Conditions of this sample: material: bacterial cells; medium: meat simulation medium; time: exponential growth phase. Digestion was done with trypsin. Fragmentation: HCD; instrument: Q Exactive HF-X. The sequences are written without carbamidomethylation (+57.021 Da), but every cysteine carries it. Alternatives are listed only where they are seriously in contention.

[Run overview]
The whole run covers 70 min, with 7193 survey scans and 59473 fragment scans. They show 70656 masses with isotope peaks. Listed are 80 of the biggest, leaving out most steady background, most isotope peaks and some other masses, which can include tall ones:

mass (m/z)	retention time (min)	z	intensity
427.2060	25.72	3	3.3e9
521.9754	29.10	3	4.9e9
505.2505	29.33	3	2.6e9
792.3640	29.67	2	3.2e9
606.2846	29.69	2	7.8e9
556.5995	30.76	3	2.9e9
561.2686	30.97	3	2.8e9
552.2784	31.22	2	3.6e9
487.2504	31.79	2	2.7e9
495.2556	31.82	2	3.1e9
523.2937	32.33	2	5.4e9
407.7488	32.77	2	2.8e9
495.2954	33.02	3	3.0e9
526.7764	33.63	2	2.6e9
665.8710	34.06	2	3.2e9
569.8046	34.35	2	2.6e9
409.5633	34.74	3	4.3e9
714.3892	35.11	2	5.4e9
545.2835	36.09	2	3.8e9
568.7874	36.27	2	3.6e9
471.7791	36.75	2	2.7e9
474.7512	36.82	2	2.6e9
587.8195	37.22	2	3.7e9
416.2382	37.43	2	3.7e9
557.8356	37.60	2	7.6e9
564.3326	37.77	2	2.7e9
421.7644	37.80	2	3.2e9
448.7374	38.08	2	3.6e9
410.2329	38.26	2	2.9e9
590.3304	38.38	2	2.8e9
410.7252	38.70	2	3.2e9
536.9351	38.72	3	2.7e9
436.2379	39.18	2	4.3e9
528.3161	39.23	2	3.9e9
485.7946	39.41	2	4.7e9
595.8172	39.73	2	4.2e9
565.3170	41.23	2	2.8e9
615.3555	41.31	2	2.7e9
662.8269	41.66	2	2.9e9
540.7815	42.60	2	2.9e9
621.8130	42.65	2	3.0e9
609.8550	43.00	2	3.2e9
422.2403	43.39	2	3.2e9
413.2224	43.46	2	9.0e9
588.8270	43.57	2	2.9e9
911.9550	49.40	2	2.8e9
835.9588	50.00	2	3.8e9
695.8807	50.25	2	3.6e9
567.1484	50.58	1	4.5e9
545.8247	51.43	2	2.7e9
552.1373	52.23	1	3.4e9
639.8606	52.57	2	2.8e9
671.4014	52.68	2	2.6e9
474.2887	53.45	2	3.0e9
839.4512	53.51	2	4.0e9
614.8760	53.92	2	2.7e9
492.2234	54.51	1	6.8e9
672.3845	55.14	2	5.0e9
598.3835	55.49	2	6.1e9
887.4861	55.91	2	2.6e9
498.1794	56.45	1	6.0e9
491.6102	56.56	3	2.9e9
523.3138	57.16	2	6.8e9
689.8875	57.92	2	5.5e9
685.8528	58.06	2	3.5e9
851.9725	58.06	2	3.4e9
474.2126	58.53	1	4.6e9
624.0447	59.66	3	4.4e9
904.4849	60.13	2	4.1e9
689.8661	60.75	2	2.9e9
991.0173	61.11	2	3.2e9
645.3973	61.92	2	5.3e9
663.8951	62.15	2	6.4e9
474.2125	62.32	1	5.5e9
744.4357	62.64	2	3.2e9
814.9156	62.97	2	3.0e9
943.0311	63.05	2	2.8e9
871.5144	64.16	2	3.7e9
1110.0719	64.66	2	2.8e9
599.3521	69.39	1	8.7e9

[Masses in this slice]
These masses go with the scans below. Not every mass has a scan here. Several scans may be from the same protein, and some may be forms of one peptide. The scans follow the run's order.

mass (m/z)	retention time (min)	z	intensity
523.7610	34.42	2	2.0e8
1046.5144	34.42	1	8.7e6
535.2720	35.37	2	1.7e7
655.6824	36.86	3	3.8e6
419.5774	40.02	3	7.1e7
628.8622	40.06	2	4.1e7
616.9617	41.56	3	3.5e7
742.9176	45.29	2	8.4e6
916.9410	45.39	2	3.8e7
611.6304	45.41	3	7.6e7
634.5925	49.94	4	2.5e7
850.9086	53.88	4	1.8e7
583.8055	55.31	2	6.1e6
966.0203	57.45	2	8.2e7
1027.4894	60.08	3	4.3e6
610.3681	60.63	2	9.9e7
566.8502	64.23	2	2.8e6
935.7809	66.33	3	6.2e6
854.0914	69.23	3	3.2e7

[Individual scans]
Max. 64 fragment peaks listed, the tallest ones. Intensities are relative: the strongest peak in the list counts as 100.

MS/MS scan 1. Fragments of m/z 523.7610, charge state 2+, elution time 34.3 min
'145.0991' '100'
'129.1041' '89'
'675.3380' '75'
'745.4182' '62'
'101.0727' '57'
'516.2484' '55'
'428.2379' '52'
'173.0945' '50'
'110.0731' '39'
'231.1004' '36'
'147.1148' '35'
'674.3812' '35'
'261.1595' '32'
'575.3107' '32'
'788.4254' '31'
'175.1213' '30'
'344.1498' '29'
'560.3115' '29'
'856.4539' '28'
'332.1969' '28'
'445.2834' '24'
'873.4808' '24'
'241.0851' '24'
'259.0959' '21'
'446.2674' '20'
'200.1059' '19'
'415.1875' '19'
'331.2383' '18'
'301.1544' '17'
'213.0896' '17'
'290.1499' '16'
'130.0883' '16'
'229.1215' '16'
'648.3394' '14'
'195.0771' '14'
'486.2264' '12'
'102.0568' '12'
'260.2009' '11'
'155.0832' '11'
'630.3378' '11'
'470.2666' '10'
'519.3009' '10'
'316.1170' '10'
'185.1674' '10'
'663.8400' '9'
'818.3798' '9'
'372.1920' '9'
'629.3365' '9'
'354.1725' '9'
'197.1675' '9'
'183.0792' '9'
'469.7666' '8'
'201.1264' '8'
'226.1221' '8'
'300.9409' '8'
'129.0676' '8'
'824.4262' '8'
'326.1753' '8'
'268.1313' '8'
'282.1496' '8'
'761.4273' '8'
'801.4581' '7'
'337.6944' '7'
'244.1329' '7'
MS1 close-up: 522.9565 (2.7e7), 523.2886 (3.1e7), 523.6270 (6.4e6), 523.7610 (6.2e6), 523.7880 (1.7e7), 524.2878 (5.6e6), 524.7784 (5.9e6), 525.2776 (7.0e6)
Possible identities:
#1 EEIDDLANK [secure, 99%]
Assigned peaks:
m/z 102.0568: a1
m/z 129.1041: y1-H2O
m/z 130.0883: y1-NH3
m/z 147.1148: y1
m/z 231.1004: a2
m/z 241.0851: b2-H2O
m/z 244.1329: y2-NH3
m/z 259.0959: b2
m/z 261.1595: y2
m/z 332.1969: y3
m/z 344.1498: int IDD
m/z 354.1725: b3-H2O
m/z 415.1875: int DDLA
m/z 445.2834: y4
m/z 560.3115: y5
m/z 675.3380: y6
m/z 788.4254: y7
Further peaks fit a co-eluting peptide: TAQAVEDAIK, 2+, precursor 523.29. Ions: b2 173.0945, y2 260.2009, b3 301.1544, y3 331.2383, b4 372.1920, y4 446.2674, y5 575.3107, y6 674.3812, y7 745.4182, y8 873.4808

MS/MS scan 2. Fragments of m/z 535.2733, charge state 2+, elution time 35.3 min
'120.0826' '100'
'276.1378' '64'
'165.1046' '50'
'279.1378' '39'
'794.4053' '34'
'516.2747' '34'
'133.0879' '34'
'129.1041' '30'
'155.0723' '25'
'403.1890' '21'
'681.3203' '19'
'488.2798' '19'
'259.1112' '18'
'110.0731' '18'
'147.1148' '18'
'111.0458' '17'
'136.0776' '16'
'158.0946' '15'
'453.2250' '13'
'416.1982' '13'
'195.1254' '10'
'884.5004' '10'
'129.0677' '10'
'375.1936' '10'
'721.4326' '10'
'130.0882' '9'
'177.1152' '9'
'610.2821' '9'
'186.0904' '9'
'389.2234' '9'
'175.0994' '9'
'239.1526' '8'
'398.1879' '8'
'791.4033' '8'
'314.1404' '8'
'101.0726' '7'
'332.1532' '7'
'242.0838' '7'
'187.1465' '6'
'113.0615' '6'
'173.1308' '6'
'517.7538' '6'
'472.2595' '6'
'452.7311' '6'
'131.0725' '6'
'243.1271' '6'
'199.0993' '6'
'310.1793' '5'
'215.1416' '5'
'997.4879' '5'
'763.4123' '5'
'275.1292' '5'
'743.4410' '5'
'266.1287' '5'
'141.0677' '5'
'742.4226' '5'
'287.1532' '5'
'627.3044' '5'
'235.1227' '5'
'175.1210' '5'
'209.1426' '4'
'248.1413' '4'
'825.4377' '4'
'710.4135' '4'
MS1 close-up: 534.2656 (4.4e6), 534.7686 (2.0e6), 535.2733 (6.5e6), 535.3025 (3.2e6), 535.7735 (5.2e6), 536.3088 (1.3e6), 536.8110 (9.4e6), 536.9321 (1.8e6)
Possible identities:
#1 FQLAGHHPY [secure, 99%]
Assigned peaks:
m/z 101.0726: imm Q
m/z 110.0731: imm H
m/z 120.0826: imm F
m/z 129.0677: int AG
m/z 136.0776: imm Y
m/z 235.1227: int HP
m/z 248.1413: a2
m/z 259.1112: b2-NH3
m/z 266.1287: int AGH
m/z 275.1292: int HH
m/z 276.1378: b2
m/z 279.1378: y2
m/z 332.1532: int GHH
m/z 389.2234: b3
m/z 398.1879: y3-H2O
m/z 403.1890: int AGHH
m/z 416.1982: y3
m/z 453.2250: y8-NH3 2+
m/z 610.2821: y5
m/z 681.3203: y6
m/z 763.4123: a7
m/z 791.4033: b7
m/z 794.4053: y7

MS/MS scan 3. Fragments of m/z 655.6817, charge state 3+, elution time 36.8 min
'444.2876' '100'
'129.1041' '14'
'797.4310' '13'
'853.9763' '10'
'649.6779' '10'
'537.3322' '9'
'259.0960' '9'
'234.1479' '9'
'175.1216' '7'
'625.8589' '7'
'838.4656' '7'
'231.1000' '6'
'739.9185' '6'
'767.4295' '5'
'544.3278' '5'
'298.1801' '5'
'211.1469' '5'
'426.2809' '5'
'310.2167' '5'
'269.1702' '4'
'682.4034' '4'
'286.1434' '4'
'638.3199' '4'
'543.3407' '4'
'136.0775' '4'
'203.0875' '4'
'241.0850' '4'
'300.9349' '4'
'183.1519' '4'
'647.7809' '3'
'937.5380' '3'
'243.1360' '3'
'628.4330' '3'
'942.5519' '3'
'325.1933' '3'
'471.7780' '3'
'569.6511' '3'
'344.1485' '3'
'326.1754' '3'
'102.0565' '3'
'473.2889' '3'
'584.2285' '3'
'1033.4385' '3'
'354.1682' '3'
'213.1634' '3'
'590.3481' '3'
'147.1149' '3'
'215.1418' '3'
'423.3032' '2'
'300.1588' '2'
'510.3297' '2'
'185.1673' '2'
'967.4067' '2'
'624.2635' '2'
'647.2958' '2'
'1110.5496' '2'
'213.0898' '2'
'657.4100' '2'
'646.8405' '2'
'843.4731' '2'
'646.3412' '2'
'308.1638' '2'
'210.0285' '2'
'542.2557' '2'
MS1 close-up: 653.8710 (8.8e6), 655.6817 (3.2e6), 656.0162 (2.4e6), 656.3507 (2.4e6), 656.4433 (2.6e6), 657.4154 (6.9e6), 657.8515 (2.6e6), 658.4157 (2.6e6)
Possible identities:
#1 EEIDDLANKVATEPHKR [secure, 99%]
Assigned peaks:
m/z 102.0565: a1
m/z 175.1216: y1
m/z 231.1000: a2
m/z 241.0850: b2-H2O
m/z 259.0960: b2
m/z 269.1702: y4 2+
m/z 300.1588: int DLA
m/z 344.1485: int IDD
m/z 354.1682: b3-H2O
m/z 537.3322: y4
m/z 569.6511: y15 3+
m/z 584.2285: b5-H2O
m/z 625.8589: y11 2+
m/z 649.6779: precursor-H2O 3+
m/z 682.4034: y12 2+
m/z 739.9185: y13 2+
m/z 767.4295: y6
m/z 797.4310: y14 2+
m/z 838.4656: y7
m/z 853.9763: y15 2+
m/z 937.5380: y8
m/z 1110.5496: b10-NH3

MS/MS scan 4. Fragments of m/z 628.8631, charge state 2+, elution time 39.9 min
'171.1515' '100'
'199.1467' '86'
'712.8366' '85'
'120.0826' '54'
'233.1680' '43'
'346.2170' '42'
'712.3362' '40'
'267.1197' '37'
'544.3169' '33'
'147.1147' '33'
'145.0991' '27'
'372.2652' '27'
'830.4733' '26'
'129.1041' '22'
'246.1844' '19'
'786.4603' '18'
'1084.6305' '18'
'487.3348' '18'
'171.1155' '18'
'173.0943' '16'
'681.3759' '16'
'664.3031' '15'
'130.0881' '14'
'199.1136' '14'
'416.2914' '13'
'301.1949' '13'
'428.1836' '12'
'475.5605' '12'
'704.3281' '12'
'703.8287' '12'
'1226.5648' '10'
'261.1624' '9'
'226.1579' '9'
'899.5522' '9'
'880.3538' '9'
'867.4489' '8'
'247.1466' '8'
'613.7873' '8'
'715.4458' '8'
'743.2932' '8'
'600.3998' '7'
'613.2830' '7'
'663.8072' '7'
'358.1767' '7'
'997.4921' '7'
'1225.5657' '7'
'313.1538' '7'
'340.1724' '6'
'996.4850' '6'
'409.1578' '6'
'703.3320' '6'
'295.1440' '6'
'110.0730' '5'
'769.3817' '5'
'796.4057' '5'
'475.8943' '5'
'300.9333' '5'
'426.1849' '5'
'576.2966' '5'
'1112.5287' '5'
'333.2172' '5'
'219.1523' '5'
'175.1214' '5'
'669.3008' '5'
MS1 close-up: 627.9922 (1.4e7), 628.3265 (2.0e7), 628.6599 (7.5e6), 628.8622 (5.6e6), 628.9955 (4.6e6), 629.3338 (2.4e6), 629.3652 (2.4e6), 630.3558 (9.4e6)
Possible identities:
#1 TAGGAIWLDPKK [probable, 90%]
Assigned peaks:
m/z 129.1041: y1-H2O
m/z 130.0881: y1-NH3
m/z 145.0991: a2
m/z 147.1147: y1
m/z 173.0943: b2
m/z 358.1767: b5
m/z 372.2652: y3
m/z 786.4603: y6
m/z 867.4489: b9-H2O
m/z 899.5522: y7
m/z 1084.6305: y10

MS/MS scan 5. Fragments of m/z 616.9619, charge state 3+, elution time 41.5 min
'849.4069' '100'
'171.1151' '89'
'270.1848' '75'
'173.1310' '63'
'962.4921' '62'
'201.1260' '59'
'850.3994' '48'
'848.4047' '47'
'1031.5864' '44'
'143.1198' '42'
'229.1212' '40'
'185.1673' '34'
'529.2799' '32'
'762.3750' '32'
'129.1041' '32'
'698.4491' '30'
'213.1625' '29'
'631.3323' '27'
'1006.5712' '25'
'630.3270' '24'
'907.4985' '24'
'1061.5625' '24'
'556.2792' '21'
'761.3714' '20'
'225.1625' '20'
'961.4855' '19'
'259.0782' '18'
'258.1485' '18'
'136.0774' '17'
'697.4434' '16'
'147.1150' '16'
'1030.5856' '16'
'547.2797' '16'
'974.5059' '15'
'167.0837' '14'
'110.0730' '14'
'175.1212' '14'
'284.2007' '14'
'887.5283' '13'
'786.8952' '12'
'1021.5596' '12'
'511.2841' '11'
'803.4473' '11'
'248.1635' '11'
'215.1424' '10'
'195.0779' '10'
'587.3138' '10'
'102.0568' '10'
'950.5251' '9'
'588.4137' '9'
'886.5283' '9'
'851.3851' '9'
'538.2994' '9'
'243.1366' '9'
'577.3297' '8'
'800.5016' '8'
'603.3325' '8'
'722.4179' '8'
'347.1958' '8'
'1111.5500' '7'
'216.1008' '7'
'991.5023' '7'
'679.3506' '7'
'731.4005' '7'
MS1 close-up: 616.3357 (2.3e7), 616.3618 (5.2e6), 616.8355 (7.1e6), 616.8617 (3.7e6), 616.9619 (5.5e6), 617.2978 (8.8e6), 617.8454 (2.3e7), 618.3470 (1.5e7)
Possible identities:
#1 EM(ox)TNFVHGADALAEAEK [probable, 90%]
Assigned peaks:
m/z 102.0568: a1
m/z 110.0730: imm H
m/z 129.1041: y1-H2O
m/z 147.1150: y1
m/z 258.1485: y2-H2O
m/z 259.0782: b2-H2O
m/z 347.1958: y3
m/z 547.2797: y5
m/z 556.2792: y11 2+
m/z 679.3506: y13 2+
m/z 731.4005: y7
m/z 786.8952: y15 2+
m/z 1111.5500: y11
Further peaks fit a co-eluting peptide: AVVLSMTPQER, 2+, precursor 615.83. Ions: b2 171.1151, y1 175.1212, b3 270.1848, y4 529.2799, y5 630.3270, y6 761.3714, y7 848.4047, y8 961.4855

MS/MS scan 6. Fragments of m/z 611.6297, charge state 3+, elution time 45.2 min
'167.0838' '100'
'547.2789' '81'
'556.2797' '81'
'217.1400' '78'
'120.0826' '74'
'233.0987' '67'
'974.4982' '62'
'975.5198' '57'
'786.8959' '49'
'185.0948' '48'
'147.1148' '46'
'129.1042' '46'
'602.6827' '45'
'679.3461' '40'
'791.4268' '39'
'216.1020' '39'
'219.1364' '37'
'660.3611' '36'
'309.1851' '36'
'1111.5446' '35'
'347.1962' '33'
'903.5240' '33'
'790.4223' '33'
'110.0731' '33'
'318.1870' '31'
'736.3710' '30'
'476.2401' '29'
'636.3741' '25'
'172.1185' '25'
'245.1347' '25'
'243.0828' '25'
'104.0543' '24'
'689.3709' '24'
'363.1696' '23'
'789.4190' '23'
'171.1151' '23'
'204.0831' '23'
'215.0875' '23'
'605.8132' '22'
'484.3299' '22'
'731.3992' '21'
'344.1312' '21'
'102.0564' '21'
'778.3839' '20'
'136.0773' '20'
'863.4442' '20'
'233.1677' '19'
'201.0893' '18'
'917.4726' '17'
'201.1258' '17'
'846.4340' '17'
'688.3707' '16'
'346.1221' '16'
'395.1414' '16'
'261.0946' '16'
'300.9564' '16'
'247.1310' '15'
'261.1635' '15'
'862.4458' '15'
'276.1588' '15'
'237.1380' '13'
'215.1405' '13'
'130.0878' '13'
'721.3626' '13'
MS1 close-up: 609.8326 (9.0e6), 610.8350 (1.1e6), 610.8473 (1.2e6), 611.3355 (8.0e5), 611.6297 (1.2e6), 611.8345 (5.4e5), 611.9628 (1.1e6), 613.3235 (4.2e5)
Compared with scan 5, the neutral mass is about 16.00 Da lighter. Recurring here: scan 5's y1, y3, y5, y7, y11, y11 2+, y13 2+ and y15 2+.
Possible identities:
#1 EMTNFVHGADALAEAEK [secure, 99%]
Assigned peaks:
m/z 102.0564: a1
m/z 104.0543: imm M
m/z 110.0731: imm H
m/z 120.0826: imm F
m/z 129.1042: y1-H2O
m/z 130.0878: y1-NH3
m/z 147.1148: y1
m/z 201.0893: int AE
m/z 216.1020: int TN
m/z 233.0987: a2
m/z 237.1380: int VH
m/z 243.0828: b2-H2O
m/z 261.0946: b2
m/z 276.1588: y2
m/z 344.1312: b3-H2O
m/z 347.1962: y3
m/z 363.1696: int TNF
m/z 476.2401: y4
m/z 547.2789: y5
m/z 556.2797: y11 2+
m/z 605.8132: y12 2+
m/z 660.3611: y6
m/z 679.3461: y13 2+
m/z 731.3992: y7
m/z 736.3710: y14 2+
m/z 778.3839: y15-NH3 2+
m/z 786.8959: y15 2+
m/z 846.4340: y8
m/z 917.4726: y9
m/z 974.4982: y10
m/z 1111.5446: y11

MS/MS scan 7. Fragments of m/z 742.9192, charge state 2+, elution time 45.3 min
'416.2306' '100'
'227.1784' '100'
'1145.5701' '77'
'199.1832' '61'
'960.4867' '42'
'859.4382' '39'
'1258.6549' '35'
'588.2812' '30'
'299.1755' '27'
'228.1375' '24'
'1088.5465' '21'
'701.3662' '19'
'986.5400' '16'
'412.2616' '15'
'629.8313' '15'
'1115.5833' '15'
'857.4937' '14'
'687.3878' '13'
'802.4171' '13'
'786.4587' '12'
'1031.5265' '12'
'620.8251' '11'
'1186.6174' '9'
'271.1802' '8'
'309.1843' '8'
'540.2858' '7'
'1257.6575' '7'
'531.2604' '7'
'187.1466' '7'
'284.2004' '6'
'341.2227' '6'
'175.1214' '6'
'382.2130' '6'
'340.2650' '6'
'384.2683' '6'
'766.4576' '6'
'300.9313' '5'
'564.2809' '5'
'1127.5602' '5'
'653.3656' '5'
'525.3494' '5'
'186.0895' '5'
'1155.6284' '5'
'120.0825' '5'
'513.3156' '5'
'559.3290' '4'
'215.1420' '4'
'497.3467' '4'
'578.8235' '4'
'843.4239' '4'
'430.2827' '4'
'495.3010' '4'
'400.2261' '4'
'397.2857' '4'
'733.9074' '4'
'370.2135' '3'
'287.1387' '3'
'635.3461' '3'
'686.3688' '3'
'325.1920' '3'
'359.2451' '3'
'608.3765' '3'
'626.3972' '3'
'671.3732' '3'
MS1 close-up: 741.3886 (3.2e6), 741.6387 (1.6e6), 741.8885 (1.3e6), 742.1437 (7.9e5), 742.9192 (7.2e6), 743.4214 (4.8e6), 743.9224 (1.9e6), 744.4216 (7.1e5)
Possible identities:
#1 ILIGGATGTIGDPSGR [secure, 99%]
Assigned peaks:
m/z 175.1214: y1
m/z 186.0895: int GGA
m/z 187.1466: int TI-CO
m/z 199.1832: a2
m/z 215.1420: int TI
m/z 227.1784: b2
m/z 228.1375: int IGG
m/z 284.2004: int LIG
m/z 287.1387: int GGAT
m/z 299.1755: int IGGA
m/z 340.2650: b3
m/z 341.2227: int LIGG
m/z 397.2857: b4
m/z 416.2306: y4
m/z 525.3494: b6
m/z 531.2604: y5
m/z 564.2809: y13-H2O 2+
m/z 588.2812: y6
m/z 620.8251: y14-H2O 2+
m/z 626.3972: b7
m/z 629.8313: y14 2+
m/z 686.3688: y15 2+
m/z 701.3662: y7
m/z 733.9074: precursor-H2O 2+
m/z 766.4576: b9-H2O
m/z 802.4171: y8
m/z 859.4382: y9
m/z 960.4867: y10
m/z 1031.5265: y11
m/z 1088.5465: y12
m/z 1127.5602: y13-H2O
m/z 1145.5701: y13
m/z 1258.6549: y14

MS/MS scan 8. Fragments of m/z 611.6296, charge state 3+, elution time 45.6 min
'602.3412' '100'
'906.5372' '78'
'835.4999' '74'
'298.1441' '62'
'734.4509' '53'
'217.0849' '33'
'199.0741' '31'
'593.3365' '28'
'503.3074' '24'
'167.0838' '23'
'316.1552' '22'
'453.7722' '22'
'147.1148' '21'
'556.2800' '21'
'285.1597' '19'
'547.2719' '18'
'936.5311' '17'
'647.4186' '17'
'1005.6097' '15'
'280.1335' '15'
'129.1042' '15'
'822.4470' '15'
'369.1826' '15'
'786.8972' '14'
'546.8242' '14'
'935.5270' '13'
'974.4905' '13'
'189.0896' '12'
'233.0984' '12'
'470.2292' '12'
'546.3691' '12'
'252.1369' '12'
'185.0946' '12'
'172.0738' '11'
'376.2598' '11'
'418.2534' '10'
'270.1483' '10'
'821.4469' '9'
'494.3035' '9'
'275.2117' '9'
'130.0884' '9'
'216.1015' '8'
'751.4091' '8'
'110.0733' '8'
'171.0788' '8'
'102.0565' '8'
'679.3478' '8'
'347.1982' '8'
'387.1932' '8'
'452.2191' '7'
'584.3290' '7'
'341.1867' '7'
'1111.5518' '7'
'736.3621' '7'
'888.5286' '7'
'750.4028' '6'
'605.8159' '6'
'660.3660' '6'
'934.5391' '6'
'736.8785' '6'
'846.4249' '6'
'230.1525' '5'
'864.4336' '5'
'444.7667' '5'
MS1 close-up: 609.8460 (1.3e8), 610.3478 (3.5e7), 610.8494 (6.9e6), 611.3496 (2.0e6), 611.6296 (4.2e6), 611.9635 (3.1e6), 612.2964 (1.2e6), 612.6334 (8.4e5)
The same precursor as scan 6 and at about the same time. The peaks in common include scan 6's y6, y8, y10, y11, y11 2+, y12 2+, y13 2+ and y15 2+.
Possible identities:
#1 EMTNFVHGADALAEAEK [secure, 99%]
Assigned peaks:
m/z 102.0565: a1
m/z 110.0733: imm H
m/z 129.1042: y1-H2O
m/z 130.0884: y1-NH3
m/z 147.1148: y1
m/z 233.0984: a2
m/z 347.1982: y3
m/z 547.2719: y5
m/z 556.2800: y11 2+
m/z 605.8159: y12 2+
m/z 660.3660: y6
m/z 679.3478: y13 2+
m/z 786.8972: y15 2+
m/z 846.4249: y8
m/z 974.4905: y10
m/z 1111.5518: y11

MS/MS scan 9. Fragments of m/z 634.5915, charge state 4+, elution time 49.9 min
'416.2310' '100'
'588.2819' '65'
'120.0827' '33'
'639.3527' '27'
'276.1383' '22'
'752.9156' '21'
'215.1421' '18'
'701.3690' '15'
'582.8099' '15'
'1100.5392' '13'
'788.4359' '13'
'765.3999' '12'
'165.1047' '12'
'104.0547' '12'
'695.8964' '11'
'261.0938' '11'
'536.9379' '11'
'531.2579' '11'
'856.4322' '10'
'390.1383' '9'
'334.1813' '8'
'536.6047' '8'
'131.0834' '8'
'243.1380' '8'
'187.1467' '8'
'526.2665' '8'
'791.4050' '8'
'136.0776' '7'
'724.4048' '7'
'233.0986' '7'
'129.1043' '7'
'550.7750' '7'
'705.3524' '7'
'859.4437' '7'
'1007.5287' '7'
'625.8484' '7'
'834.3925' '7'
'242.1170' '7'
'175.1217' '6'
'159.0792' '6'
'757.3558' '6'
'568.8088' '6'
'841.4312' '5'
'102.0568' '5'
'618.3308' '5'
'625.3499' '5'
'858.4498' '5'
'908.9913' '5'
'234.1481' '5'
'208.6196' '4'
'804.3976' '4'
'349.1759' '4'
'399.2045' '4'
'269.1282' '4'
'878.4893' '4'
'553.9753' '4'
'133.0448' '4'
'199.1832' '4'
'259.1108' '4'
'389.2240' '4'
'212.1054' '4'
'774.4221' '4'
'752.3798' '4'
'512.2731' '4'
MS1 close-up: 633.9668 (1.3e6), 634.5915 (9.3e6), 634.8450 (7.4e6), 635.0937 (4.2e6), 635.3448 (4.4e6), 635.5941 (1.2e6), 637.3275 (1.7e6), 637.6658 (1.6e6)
Compared with scan 7, the neutral mass is about 1050.51 Da heavier. Recurring here: scan 7's y1, y4, y5, y6, y7 and y9.
Possible identities:
#1 FQLAGHHPYILIGGATGTIGDPSGR [secure, 99%]
Assigned peaks:
m/z 120.0827: imm F
m/z 131.0834: int TG-CO
m/z 136.0776: imm Y
m/z 159.0792: int TG
m/z 175.1217: y1
m/z 187.1467: int TI-CO
m/z 208.6196: y4 2+
m/z 215.1421: int TI
m/z 242.1170: int PSG
m/z 259.1108: b2-NH3
m/z 276.1383: b2
m/z 389.2240: b3
m/z 399.2045: y4-NH3
m/z 416.2310: y4
m/z 526.2665: b9 2+
m/z 531.2579: y5
m/z 582.8099: b10 2+
m/z 588.2819: y6
m/z 639.3527: b11 2+
m/z 695.8964: b12 2+
m/z 701.3690: y7
m/z 724.4048: b13 2+
m/z 752.9156: b14 2+
m/z 788.4359: b15 2+
m/z 791.4050: b7
m/z 841.4312: y9-H2O
m/z 859.4437: y9
m/z 908.9913: b18-H2O 2+

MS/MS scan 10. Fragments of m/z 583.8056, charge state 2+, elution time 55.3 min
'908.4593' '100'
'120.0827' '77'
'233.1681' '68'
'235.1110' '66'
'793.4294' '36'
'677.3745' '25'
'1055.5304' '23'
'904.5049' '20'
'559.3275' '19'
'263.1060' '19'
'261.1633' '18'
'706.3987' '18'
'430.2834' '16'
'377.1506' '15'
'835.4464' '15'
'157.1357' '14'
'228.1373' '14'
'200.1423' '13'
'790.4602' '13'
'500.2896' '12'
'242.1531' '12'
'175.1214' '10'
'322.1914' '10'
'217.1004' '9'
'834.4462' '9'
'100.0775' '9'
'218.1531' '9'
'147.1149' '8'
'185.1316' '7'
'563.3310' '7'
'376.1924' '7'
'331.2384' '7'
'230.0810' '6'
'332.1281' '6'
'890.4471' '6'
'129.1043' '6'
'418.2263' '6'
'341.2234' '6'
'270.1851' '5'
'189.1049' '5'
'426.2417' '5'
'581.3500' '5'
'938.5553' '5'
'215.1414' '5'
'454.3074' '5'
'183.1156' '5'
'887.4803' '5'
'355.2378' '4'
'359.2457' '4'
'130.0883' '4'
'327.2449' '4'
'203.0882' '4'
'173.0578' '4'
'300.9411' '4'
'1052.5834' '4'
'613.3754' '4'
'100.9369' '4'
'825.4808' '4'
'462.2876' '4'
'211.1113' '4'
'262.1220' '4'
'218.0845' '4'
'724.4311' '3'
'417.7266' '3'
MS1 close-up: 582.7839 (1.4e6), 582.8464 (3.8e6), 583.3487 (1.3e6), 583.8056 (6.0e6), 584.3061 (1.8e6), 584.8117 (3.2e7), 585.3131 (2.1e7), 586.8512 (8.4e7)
Possible identities:
#1 N(deam)FNINTMLAK [secure, 98%]
Assigned peaks:
m/z 120.0827: imm F
m/z 129.1043: y1-H2O
m/z 130.0883: y1-NH3
m/z 147.1149: y1
m/z 200.1423: y2-H2O
m/z 218.1531: y2
m/z 235.1110: a2
m/z 263.1060: b2
m/z 331.2384: y3
m/z 377.1506: b3
m/z 563.3310: y5
m/z 677.3745: y6
m/z 790.4602: y7
m/z 887.4803: y8-NH3
m/z 904.5049: y8

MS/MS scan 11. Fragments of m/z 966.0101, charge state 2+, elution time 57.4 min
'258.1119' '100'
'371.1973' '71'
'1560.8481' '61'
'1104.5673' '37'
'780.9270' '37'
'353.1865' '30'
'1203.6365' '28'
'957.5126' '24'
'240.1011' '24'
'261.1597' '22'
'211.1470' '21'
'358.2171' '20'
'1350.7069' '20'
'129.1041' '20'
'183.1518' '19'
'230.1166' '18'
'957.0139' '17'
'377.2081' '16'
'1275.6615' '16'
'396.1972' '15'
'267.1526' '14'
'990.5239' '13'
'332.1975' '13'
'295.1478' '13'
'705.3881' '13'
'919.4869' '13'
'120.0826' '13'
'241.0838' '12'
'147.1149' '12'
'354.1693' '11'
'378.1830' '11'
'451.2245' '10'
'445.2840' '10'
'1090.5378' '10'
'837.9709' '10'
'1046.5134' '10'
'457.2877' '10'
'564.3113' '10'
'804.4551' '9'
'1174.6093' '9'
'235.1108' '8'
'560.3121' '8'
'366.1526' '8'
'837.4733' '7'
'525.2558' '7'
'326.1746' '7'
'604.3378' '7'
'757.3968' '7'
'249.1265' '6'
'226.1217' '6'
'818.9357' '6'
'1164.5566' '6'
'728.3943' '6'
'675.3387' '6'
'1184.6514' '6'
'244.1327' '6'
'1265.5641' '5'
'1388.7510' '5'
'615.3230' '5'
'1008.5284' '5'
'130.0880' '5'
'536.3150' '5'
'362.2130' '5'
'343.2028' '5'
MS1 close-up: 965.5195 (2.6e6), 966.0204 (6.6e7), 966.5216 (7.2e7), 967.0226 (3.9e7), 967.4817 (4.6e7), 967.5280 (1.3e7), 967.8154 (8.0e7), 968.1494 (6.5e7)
Compared with scan 1, the neutral mass is about 884.50 Da heavier. The peaks in common include that scan's y1, y2, y3, y4, y5 and y6.
Possible identities:
#1 FFTFLTKEEIDDLANK [secure, 99%]
Assigned peaks:
m/z 120.0826: imm F
m/z 129.1041: y1-H2O
m/z 130.0880: y1-NH3
m/z 147.1149: y1
m/z 244.1327: y2-NH3
m/z 261.1597: y2
m/z 267.1526: a2
m/z 295.1478: b2
m/z 332.1975: y3
m/z 362.2130: int TFL
m/z 378.1830: b3-H2O
m/z 396.1972: b3
m/z 445.2840: y4
m/z 525.2558: b4-H2O
m/z 560.3121: y5
m/z 675.3387: y6
m/z 757.3968: b6
m/z 818.9357: y14 2+
m/z 1046.5134: y9
m/z 1174.6093: y10
m/z 1275.6615: y11
m/z 1388.7510: y12

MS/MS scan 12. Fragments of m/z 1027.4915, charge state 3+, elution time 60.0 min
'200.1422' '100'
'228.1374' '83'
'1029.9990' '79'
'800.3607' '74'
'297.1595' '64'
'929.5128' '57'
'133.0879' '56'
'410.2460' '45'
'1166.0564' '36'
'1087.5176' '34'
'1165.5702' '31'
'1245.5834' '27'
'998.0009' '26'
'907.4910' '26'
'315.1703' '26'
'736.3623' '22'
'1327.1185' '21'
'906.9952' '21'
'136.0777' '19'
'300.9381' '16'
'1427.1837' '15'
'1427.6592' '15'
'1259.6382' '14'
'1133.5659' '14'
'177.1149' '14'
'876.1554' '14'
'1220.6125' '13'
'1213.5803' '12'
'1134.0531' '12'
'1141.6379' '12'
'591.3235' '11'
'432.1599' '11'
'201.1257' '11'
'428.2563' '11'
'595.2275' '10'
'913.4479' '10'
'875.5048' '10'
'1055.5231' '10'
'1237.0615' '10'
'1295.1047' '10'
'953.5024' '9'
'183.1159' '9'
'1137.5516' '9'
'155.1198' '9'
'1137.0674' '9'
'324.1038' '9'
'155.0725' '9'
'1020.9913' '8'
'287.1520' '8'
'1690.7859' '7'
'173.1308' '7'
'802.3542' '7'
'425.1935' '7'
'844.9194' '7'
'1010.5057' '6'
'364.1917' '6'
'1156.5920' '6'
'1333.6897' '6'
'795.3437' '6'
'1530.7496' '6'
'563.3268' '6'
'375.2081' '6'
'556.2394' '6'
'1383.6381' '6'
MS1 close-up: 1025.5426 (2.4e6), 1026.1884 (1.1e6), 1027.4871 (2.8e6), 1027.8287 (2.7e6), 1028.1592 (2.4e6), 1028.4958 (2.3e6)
Possible identities:
#1 NISLYCGVDPTGDSMHIGHLIPFMM(ox)MK [uncertain, 50%]
#2 NISLYCGVDPTGDSMHIGHLIPFMMM(ox)K [uncertain, 45%]
Assigned peaks (best match):
m/z 136.0777: imm Y
m/z 173.1308: int IS-CO
m/z 183.1159: int IS-H2O
m/z 200.1422: a2
m/z 201.1257: int IS
m/z 228.1374: b2
m/z 297.1595: b3-H2O
m/z 315.1703: b3
m/z 324.1038: int YC
m/z 364.1917: int SLY
m/z 410.2460: b4-H2O
m/z 425.1935: y3
m/z 428.2563: b4
m/z 432.1599: int CGVD
m/z 556.2394: y4
m/z 563.3268: a5
m/z 591.3235: b5
m/z 736.3623: y6-CH4SO
m/z 800.3607: y6
m/z 844.9194: y14 2+
m/z 913.4479: y7
m/z 998.0009: y18-CH4SO 2+
m/z 1020.9913: y18-H2O 2+
m/z 1029.9990: y18 2+
m/z 1087.5176: y19 2+
m/z 1133.5659: y21-CH4SO 2+
m/z 1165.5702: y21 2+
m/z 1213.5803: y22-CH4SO 2+
m/z 1220.6125: y10
m/z 1237.0615: y22-NH3 2+
m/z 1245.5834: y22 2+
m/z 1295.1047: y23-CH4SO 2+
m/z 1327.1185: y23 2+
m/z 1333.6897: y11
m/z 1383.6381: y24 2+
m/z 1427.1837: y25 2+

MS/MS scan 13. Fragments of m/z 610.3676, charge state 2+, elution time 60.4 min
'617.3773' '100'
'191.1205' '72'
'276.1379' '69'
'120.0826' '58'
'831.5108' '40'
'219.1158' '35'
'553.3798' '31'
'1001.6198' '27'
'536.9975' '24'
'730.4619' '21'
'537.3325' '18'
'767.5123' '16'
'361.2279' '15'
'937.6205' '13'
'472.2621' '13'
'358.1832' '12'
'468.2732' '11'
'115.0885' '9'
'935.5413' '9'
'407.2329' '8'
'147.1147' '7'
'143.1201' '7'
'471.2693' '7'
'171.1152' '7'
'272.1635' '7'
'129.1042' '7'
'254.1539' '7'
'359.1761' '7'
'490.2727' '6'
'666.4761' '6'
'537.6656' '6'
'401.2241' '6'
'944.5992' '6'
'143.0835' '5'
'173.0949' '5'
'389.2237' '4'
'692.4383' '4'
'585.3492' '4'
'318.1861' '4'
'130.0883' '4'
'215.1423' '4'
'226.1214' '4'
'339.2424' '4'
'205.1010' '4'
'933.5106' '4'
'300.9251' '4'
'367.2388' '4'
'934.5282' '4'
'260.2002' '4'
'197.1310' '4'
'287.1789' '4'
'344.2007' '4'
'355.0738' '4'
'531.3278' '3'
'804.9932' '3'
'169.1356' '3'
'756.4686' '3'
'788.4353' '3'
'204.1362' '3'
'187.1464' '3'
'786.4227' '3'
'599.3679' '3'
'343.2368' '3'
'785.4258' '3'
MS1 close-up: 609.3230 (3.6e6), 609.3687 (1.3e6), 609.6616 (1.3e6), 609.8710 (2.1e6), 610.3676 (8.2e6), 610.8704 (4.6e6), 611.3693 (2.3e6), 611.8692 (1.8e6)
Possible identities:
#1 AFGLTIPLM(ox)LK [secure, 99%]
Assigned peaks:
m/z 120.0826: imm F
m/z 129.1042: y1-H2O
m/z 130.0883: y1-NH3
m/z 143.1201: int GL-CO
m/z 147.1147: y1
m/z 171.1152: int GL
m/z 187.1464: int LT-CO
m/z 191.1205: a2
m/z 197.1310: int LT-H2O
m/z 205.1010: int FG
m/z 215.1423: int LT
m/z 219.1158: b2
m/z 254.1539: int GLT-H2O
m/z 260.2002: y2
m/z 272.1635: int GLT
m/z 276.1379: b3
m/z 318.1861: int FGL
m/z 343.2368: y3-CH4SO
m/z 358.1832: int PLM(ox)
m/z 361.2279: a4
m/z 389.2237: b4
m/z 407.2329: y3
m/z 471.2693: int IPLM(ox)
m/z 472.2621: b5-H2O
m/z 490.2727: b5
m/z 553.3798: y5-CH4SO
m/z 585.3492: b6-H2O
m/z 617.3773: y5
m/z 730.4619: y6
m/z 767.5123: y7-CH4SO
m/z 831.5108: y7
m/z 937.6205: y9-CH4SO
m/z 944.5992: y8
m/z 1001.6198: y9

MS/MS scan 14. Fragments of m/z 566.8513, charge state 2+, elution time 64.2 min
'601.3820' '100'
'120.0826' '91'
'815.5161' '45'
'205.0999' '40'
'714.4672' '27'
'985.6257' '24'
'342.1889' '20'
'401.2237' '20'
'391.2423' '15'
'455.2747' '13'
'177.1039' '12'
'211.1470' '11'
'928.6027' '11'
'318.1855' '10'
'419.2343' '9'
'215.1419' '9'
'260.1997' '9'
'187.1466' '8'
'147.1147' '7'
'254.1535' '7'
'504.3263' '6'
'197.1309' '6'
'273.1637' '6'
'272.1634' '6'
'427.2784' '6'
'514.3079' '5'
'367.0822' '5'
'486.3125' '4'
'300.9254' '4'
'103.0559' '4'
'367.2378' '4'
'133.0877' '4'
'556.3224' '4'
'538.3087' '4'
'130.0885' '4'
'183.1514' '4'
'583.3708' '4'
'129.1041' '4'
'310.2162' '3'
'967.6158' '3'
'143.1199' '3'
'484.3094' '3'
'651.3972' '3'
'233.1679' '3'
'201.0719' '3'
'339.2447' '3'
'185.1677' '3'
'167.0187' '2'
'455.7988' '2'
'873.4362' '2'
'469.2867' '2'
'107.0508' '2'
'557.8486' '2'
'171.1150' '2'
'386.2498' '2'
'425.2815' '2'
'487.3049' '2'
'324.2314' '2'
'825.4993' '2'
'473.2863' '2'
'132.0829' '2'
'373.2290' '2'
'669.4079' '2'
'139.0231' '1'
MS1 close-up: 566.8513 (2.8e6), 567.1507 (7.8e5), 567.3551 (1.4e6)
Possible identities:
#1 FGLTIPLMLK [secure, 99%]
Assigned peaks:
m/z 120.0826: imm F
m/z 129.1041: y1-H2O
m/z 130.0885: y1-NH3
m/z 143.1199: int GL-CO
m/z 147.1147: y1
m/z 171.1150: int GL
m/z 177.1039: a2
m/z 183.1514: int IP-CO
m/z 187.1466: int LT-CO
m/z 197.1309: int LT-H2O
m/z 205.0999: b2
m/z 211.1470: int IP
m/z 215.1419: int LT
m/z 254.1535: int GLT-H2O
m/z 260.1997: y2
m/z 272.1634: int GLT
m/z 318.1855: b3
m/z 324.2314: int IPL
m/z 342.1889: int PLM
m/z 373.2290: y3-H2O
m/z 391.2423: y3
m/z 401.2237: b4-H2O
m/z 419.2343: b4
m/z 425.2815: int LTIP
m/z 455.2747: int IPLM
m/z 455.7988: y8-H2O 2+
m/z 484.3094: y9-H2O 2+
m/z 487.3049: y4-NH3
m/z 504.3263: y4
m/z 514.3079: b5-H2O
m/z 557.8486: precursor-H2O 2+
m/z 601.3820: y5
m/z 714.4672: y6
m/z 815.5161: y7
m/z 928.6027: y8
m/z 967.6158: y9-H2O
m/z 985.6257: y9

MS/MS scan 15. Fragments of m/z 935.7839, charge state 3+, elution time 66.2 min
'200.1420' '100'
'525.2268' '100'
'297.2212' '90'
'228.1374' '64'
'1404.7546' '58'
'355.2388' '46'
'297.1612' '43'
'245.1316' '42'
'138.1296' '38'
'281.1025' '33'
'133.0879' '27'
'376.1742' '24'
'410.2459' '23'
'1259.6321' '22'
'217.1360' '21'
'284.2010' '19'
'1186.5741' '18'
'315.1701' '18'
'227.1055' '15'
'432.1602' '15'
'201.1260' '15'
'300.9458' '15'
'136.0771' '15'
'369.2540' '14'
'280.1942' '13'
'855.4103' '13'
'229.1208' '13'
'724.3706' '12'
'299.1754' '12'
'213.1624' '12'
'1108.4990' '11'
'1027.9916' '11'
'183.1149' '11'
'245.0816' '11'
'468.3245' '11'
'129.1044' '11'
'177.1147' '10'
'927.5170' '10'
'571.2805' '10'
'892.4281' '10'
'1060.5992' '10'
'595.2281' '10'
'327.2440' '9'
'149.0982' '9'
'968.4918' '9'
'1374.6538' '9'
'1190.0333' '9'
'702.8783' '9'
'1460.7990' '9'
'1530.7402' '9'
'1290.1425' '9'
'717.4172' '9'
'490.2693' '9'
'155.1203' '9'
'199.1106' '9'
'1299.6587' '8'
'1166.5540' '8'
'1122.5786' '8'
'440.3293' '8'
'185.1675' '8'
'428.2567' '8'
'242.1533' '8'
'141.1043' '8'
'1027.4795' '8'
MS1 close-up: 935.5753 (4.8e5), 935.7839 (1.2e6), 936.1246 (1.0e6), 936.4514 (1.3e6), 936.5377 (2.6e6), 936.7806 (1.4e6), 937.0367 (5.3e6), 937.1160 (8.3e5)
Possible identities:
#1 NISLYCGVDPTGDSMHIGHLIPFMM [probable, 90%]
Assigned peaks:
m/z 136.0771: imm Y
m/z 200.1420: a2
m/z 228.1374: b2
m/z 281.1025: y2
m/z 297.1612: b3-H2O
m/z 315.1701: b3
m/z 376.1742: int PFM
m/z 410.2459: b4-H2O
m/z 428.2567: b4
m/z 432.1602: int CGVD
m/z 525.2268: y4
m/z 892.4281: y16 2+
m/z 1027.9916: y19 2+

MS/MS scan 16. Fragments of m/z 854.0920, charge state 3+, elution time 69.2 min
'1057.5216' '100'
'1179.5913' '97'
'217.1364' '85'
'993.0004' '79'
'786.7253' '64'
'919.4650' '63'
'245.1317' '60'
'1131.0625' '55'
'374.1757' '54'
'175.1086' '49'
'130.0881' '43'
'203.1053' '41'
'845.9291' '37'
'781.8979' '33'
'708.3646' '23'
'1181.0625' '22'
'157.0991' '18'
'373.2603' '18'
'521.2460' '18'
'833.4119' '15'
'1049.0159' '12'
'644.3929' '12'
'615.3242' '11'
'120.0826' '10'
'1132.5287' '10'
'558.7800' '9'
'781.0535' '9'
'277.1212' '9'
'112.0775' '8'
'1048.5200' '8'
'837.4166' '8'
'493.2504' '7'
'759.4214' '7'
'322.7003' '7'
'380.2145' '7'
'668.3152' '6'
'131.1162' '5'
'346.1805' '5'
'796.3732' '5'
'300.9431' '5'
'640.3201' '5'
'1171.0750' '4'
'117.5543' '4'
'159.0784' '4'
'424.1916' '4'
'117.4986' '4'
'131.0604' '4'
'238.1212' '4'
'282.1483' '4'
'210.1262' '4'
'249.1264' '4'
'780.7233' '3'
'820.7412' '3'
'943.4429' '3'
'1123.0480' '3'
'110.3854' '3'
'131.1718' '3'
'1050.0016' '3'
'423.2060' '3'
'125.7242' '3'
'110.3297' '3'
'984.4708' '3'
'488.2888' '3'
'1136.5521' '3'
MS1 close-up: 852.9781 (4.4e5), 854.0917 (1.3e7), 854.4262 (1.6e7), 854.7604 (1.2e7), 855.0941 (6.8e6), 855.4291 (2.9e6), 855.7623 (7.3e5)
Possible identities:
#1 TTPFEFFQFWLNQDDRDVVR [secure, 99%]
Assigned peaks:
m/z 120.0826: imm F
m/z 175.1086: a2
m/z 203.1053: b2
m/z 217.1364: int PF-CO
m/z 245.1317: int PF
m/z 249.1264: int FE-CO
m/z 277.1212: int FE
m/z 282.1483: b3-H2O
m/z 322.7003: y5 2+
m/z 346.1805: int TPF
m/z 373.2603: y3
m/z 374.1757: int PFE
m/z 380.2145: y6 2+
m/z 423.2060: int FFQ
m/z 424.1916: int FEF
m/z 488.2888: y4
m/z 493.2504: y8-NH3 2+
m/z 521.2460: int PFEF
m/z 558.7800: y9 2+
m/z 615.3242: y10 2+
m/z 644.3929: y5
m/z 668.3152: int PFEFF
m/z 708.3646: y11 2+
m/z 759.4214: y6
m/z 781.8979: y12 2+
m/z 786.7253: y18 3+
m/z 796.3732: int PFEFFQ
m/z 837.4166: y13-NH3 2+
m/z 845.9291: y13 2+
m/z 919.4650: y14 2+
m/z 993.0004: y15 2+
m/z 1048.5200: y16-H2O 2+
m/z 1049.0159: y16-NH3 2+
m/z 1057.5216: y16 2+
m/z 1131.0625: y17 2+
m/z 1171.0750: y18-NH3 2+
m/z 1179.5913: y18 2+

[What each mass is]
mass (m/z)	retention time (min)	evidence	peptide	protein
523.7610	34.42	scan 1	EEIDDLANK	tyrS
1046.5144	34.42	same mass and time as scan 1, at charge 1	EEIDDLANK	tyrS
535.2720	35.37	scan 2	FQLAGHHPY	tyrS
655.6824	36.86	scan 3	EEIDDLANKVATEPHKR	tyrS
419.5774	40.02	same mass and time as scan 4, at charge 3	TAGGAIWLDPKK	tyrS
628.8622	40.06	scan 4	TAGGAIWLDPKK	tyrS
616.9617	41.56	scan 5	EM(ox)TNFVHGADALAEAEK	tyrS
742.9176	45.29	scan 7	ILIGGATGTIGDPSGR	tyrS
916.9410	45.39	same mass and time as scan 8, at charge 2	EMTNFVHGADALAEAEK	tyrS
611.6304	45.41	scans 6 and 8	EMTNFVHGADALAEAEK	tyrS
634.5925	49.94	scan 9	FQLAGHHPYILIGGATGTIGDPSGR	tyrS
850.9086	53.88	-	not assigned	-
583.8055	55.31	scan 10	N(deam)FNINTMLAK	tyrS
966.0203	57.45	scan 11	FFTFLTKEEIDDLANK	tyrS
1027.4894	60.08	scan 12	NISLYCGVDPTGDSMHIGHLIPFMM(ox)MK (site uncertain)	tyrS
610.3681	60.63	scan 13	AFGLTIPLM(ox)LK	tyrS
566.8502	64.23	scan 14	FGLTIPLMLK	tyrS
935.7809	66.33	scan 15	NISLYCGVDPTGDSMHIGHLIPFMM	tyrS
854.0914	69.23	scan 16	TTPFEFFQFWLNQDDRDVVR	tyrS

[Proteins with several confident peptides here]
- Scans 1, 2, 3, 4, 5, 6, 7, 8, 9, 10, 11, 12, 13, 14, 15 and 16: 14 peptides of Tyrosine--tRNA ligase (tyrS, A0A2R8A3N8). These scans cover residues 30-56, 58-82, 141-150, 215-225, 234-265, 269-292 and 301-317 of its 419 residues.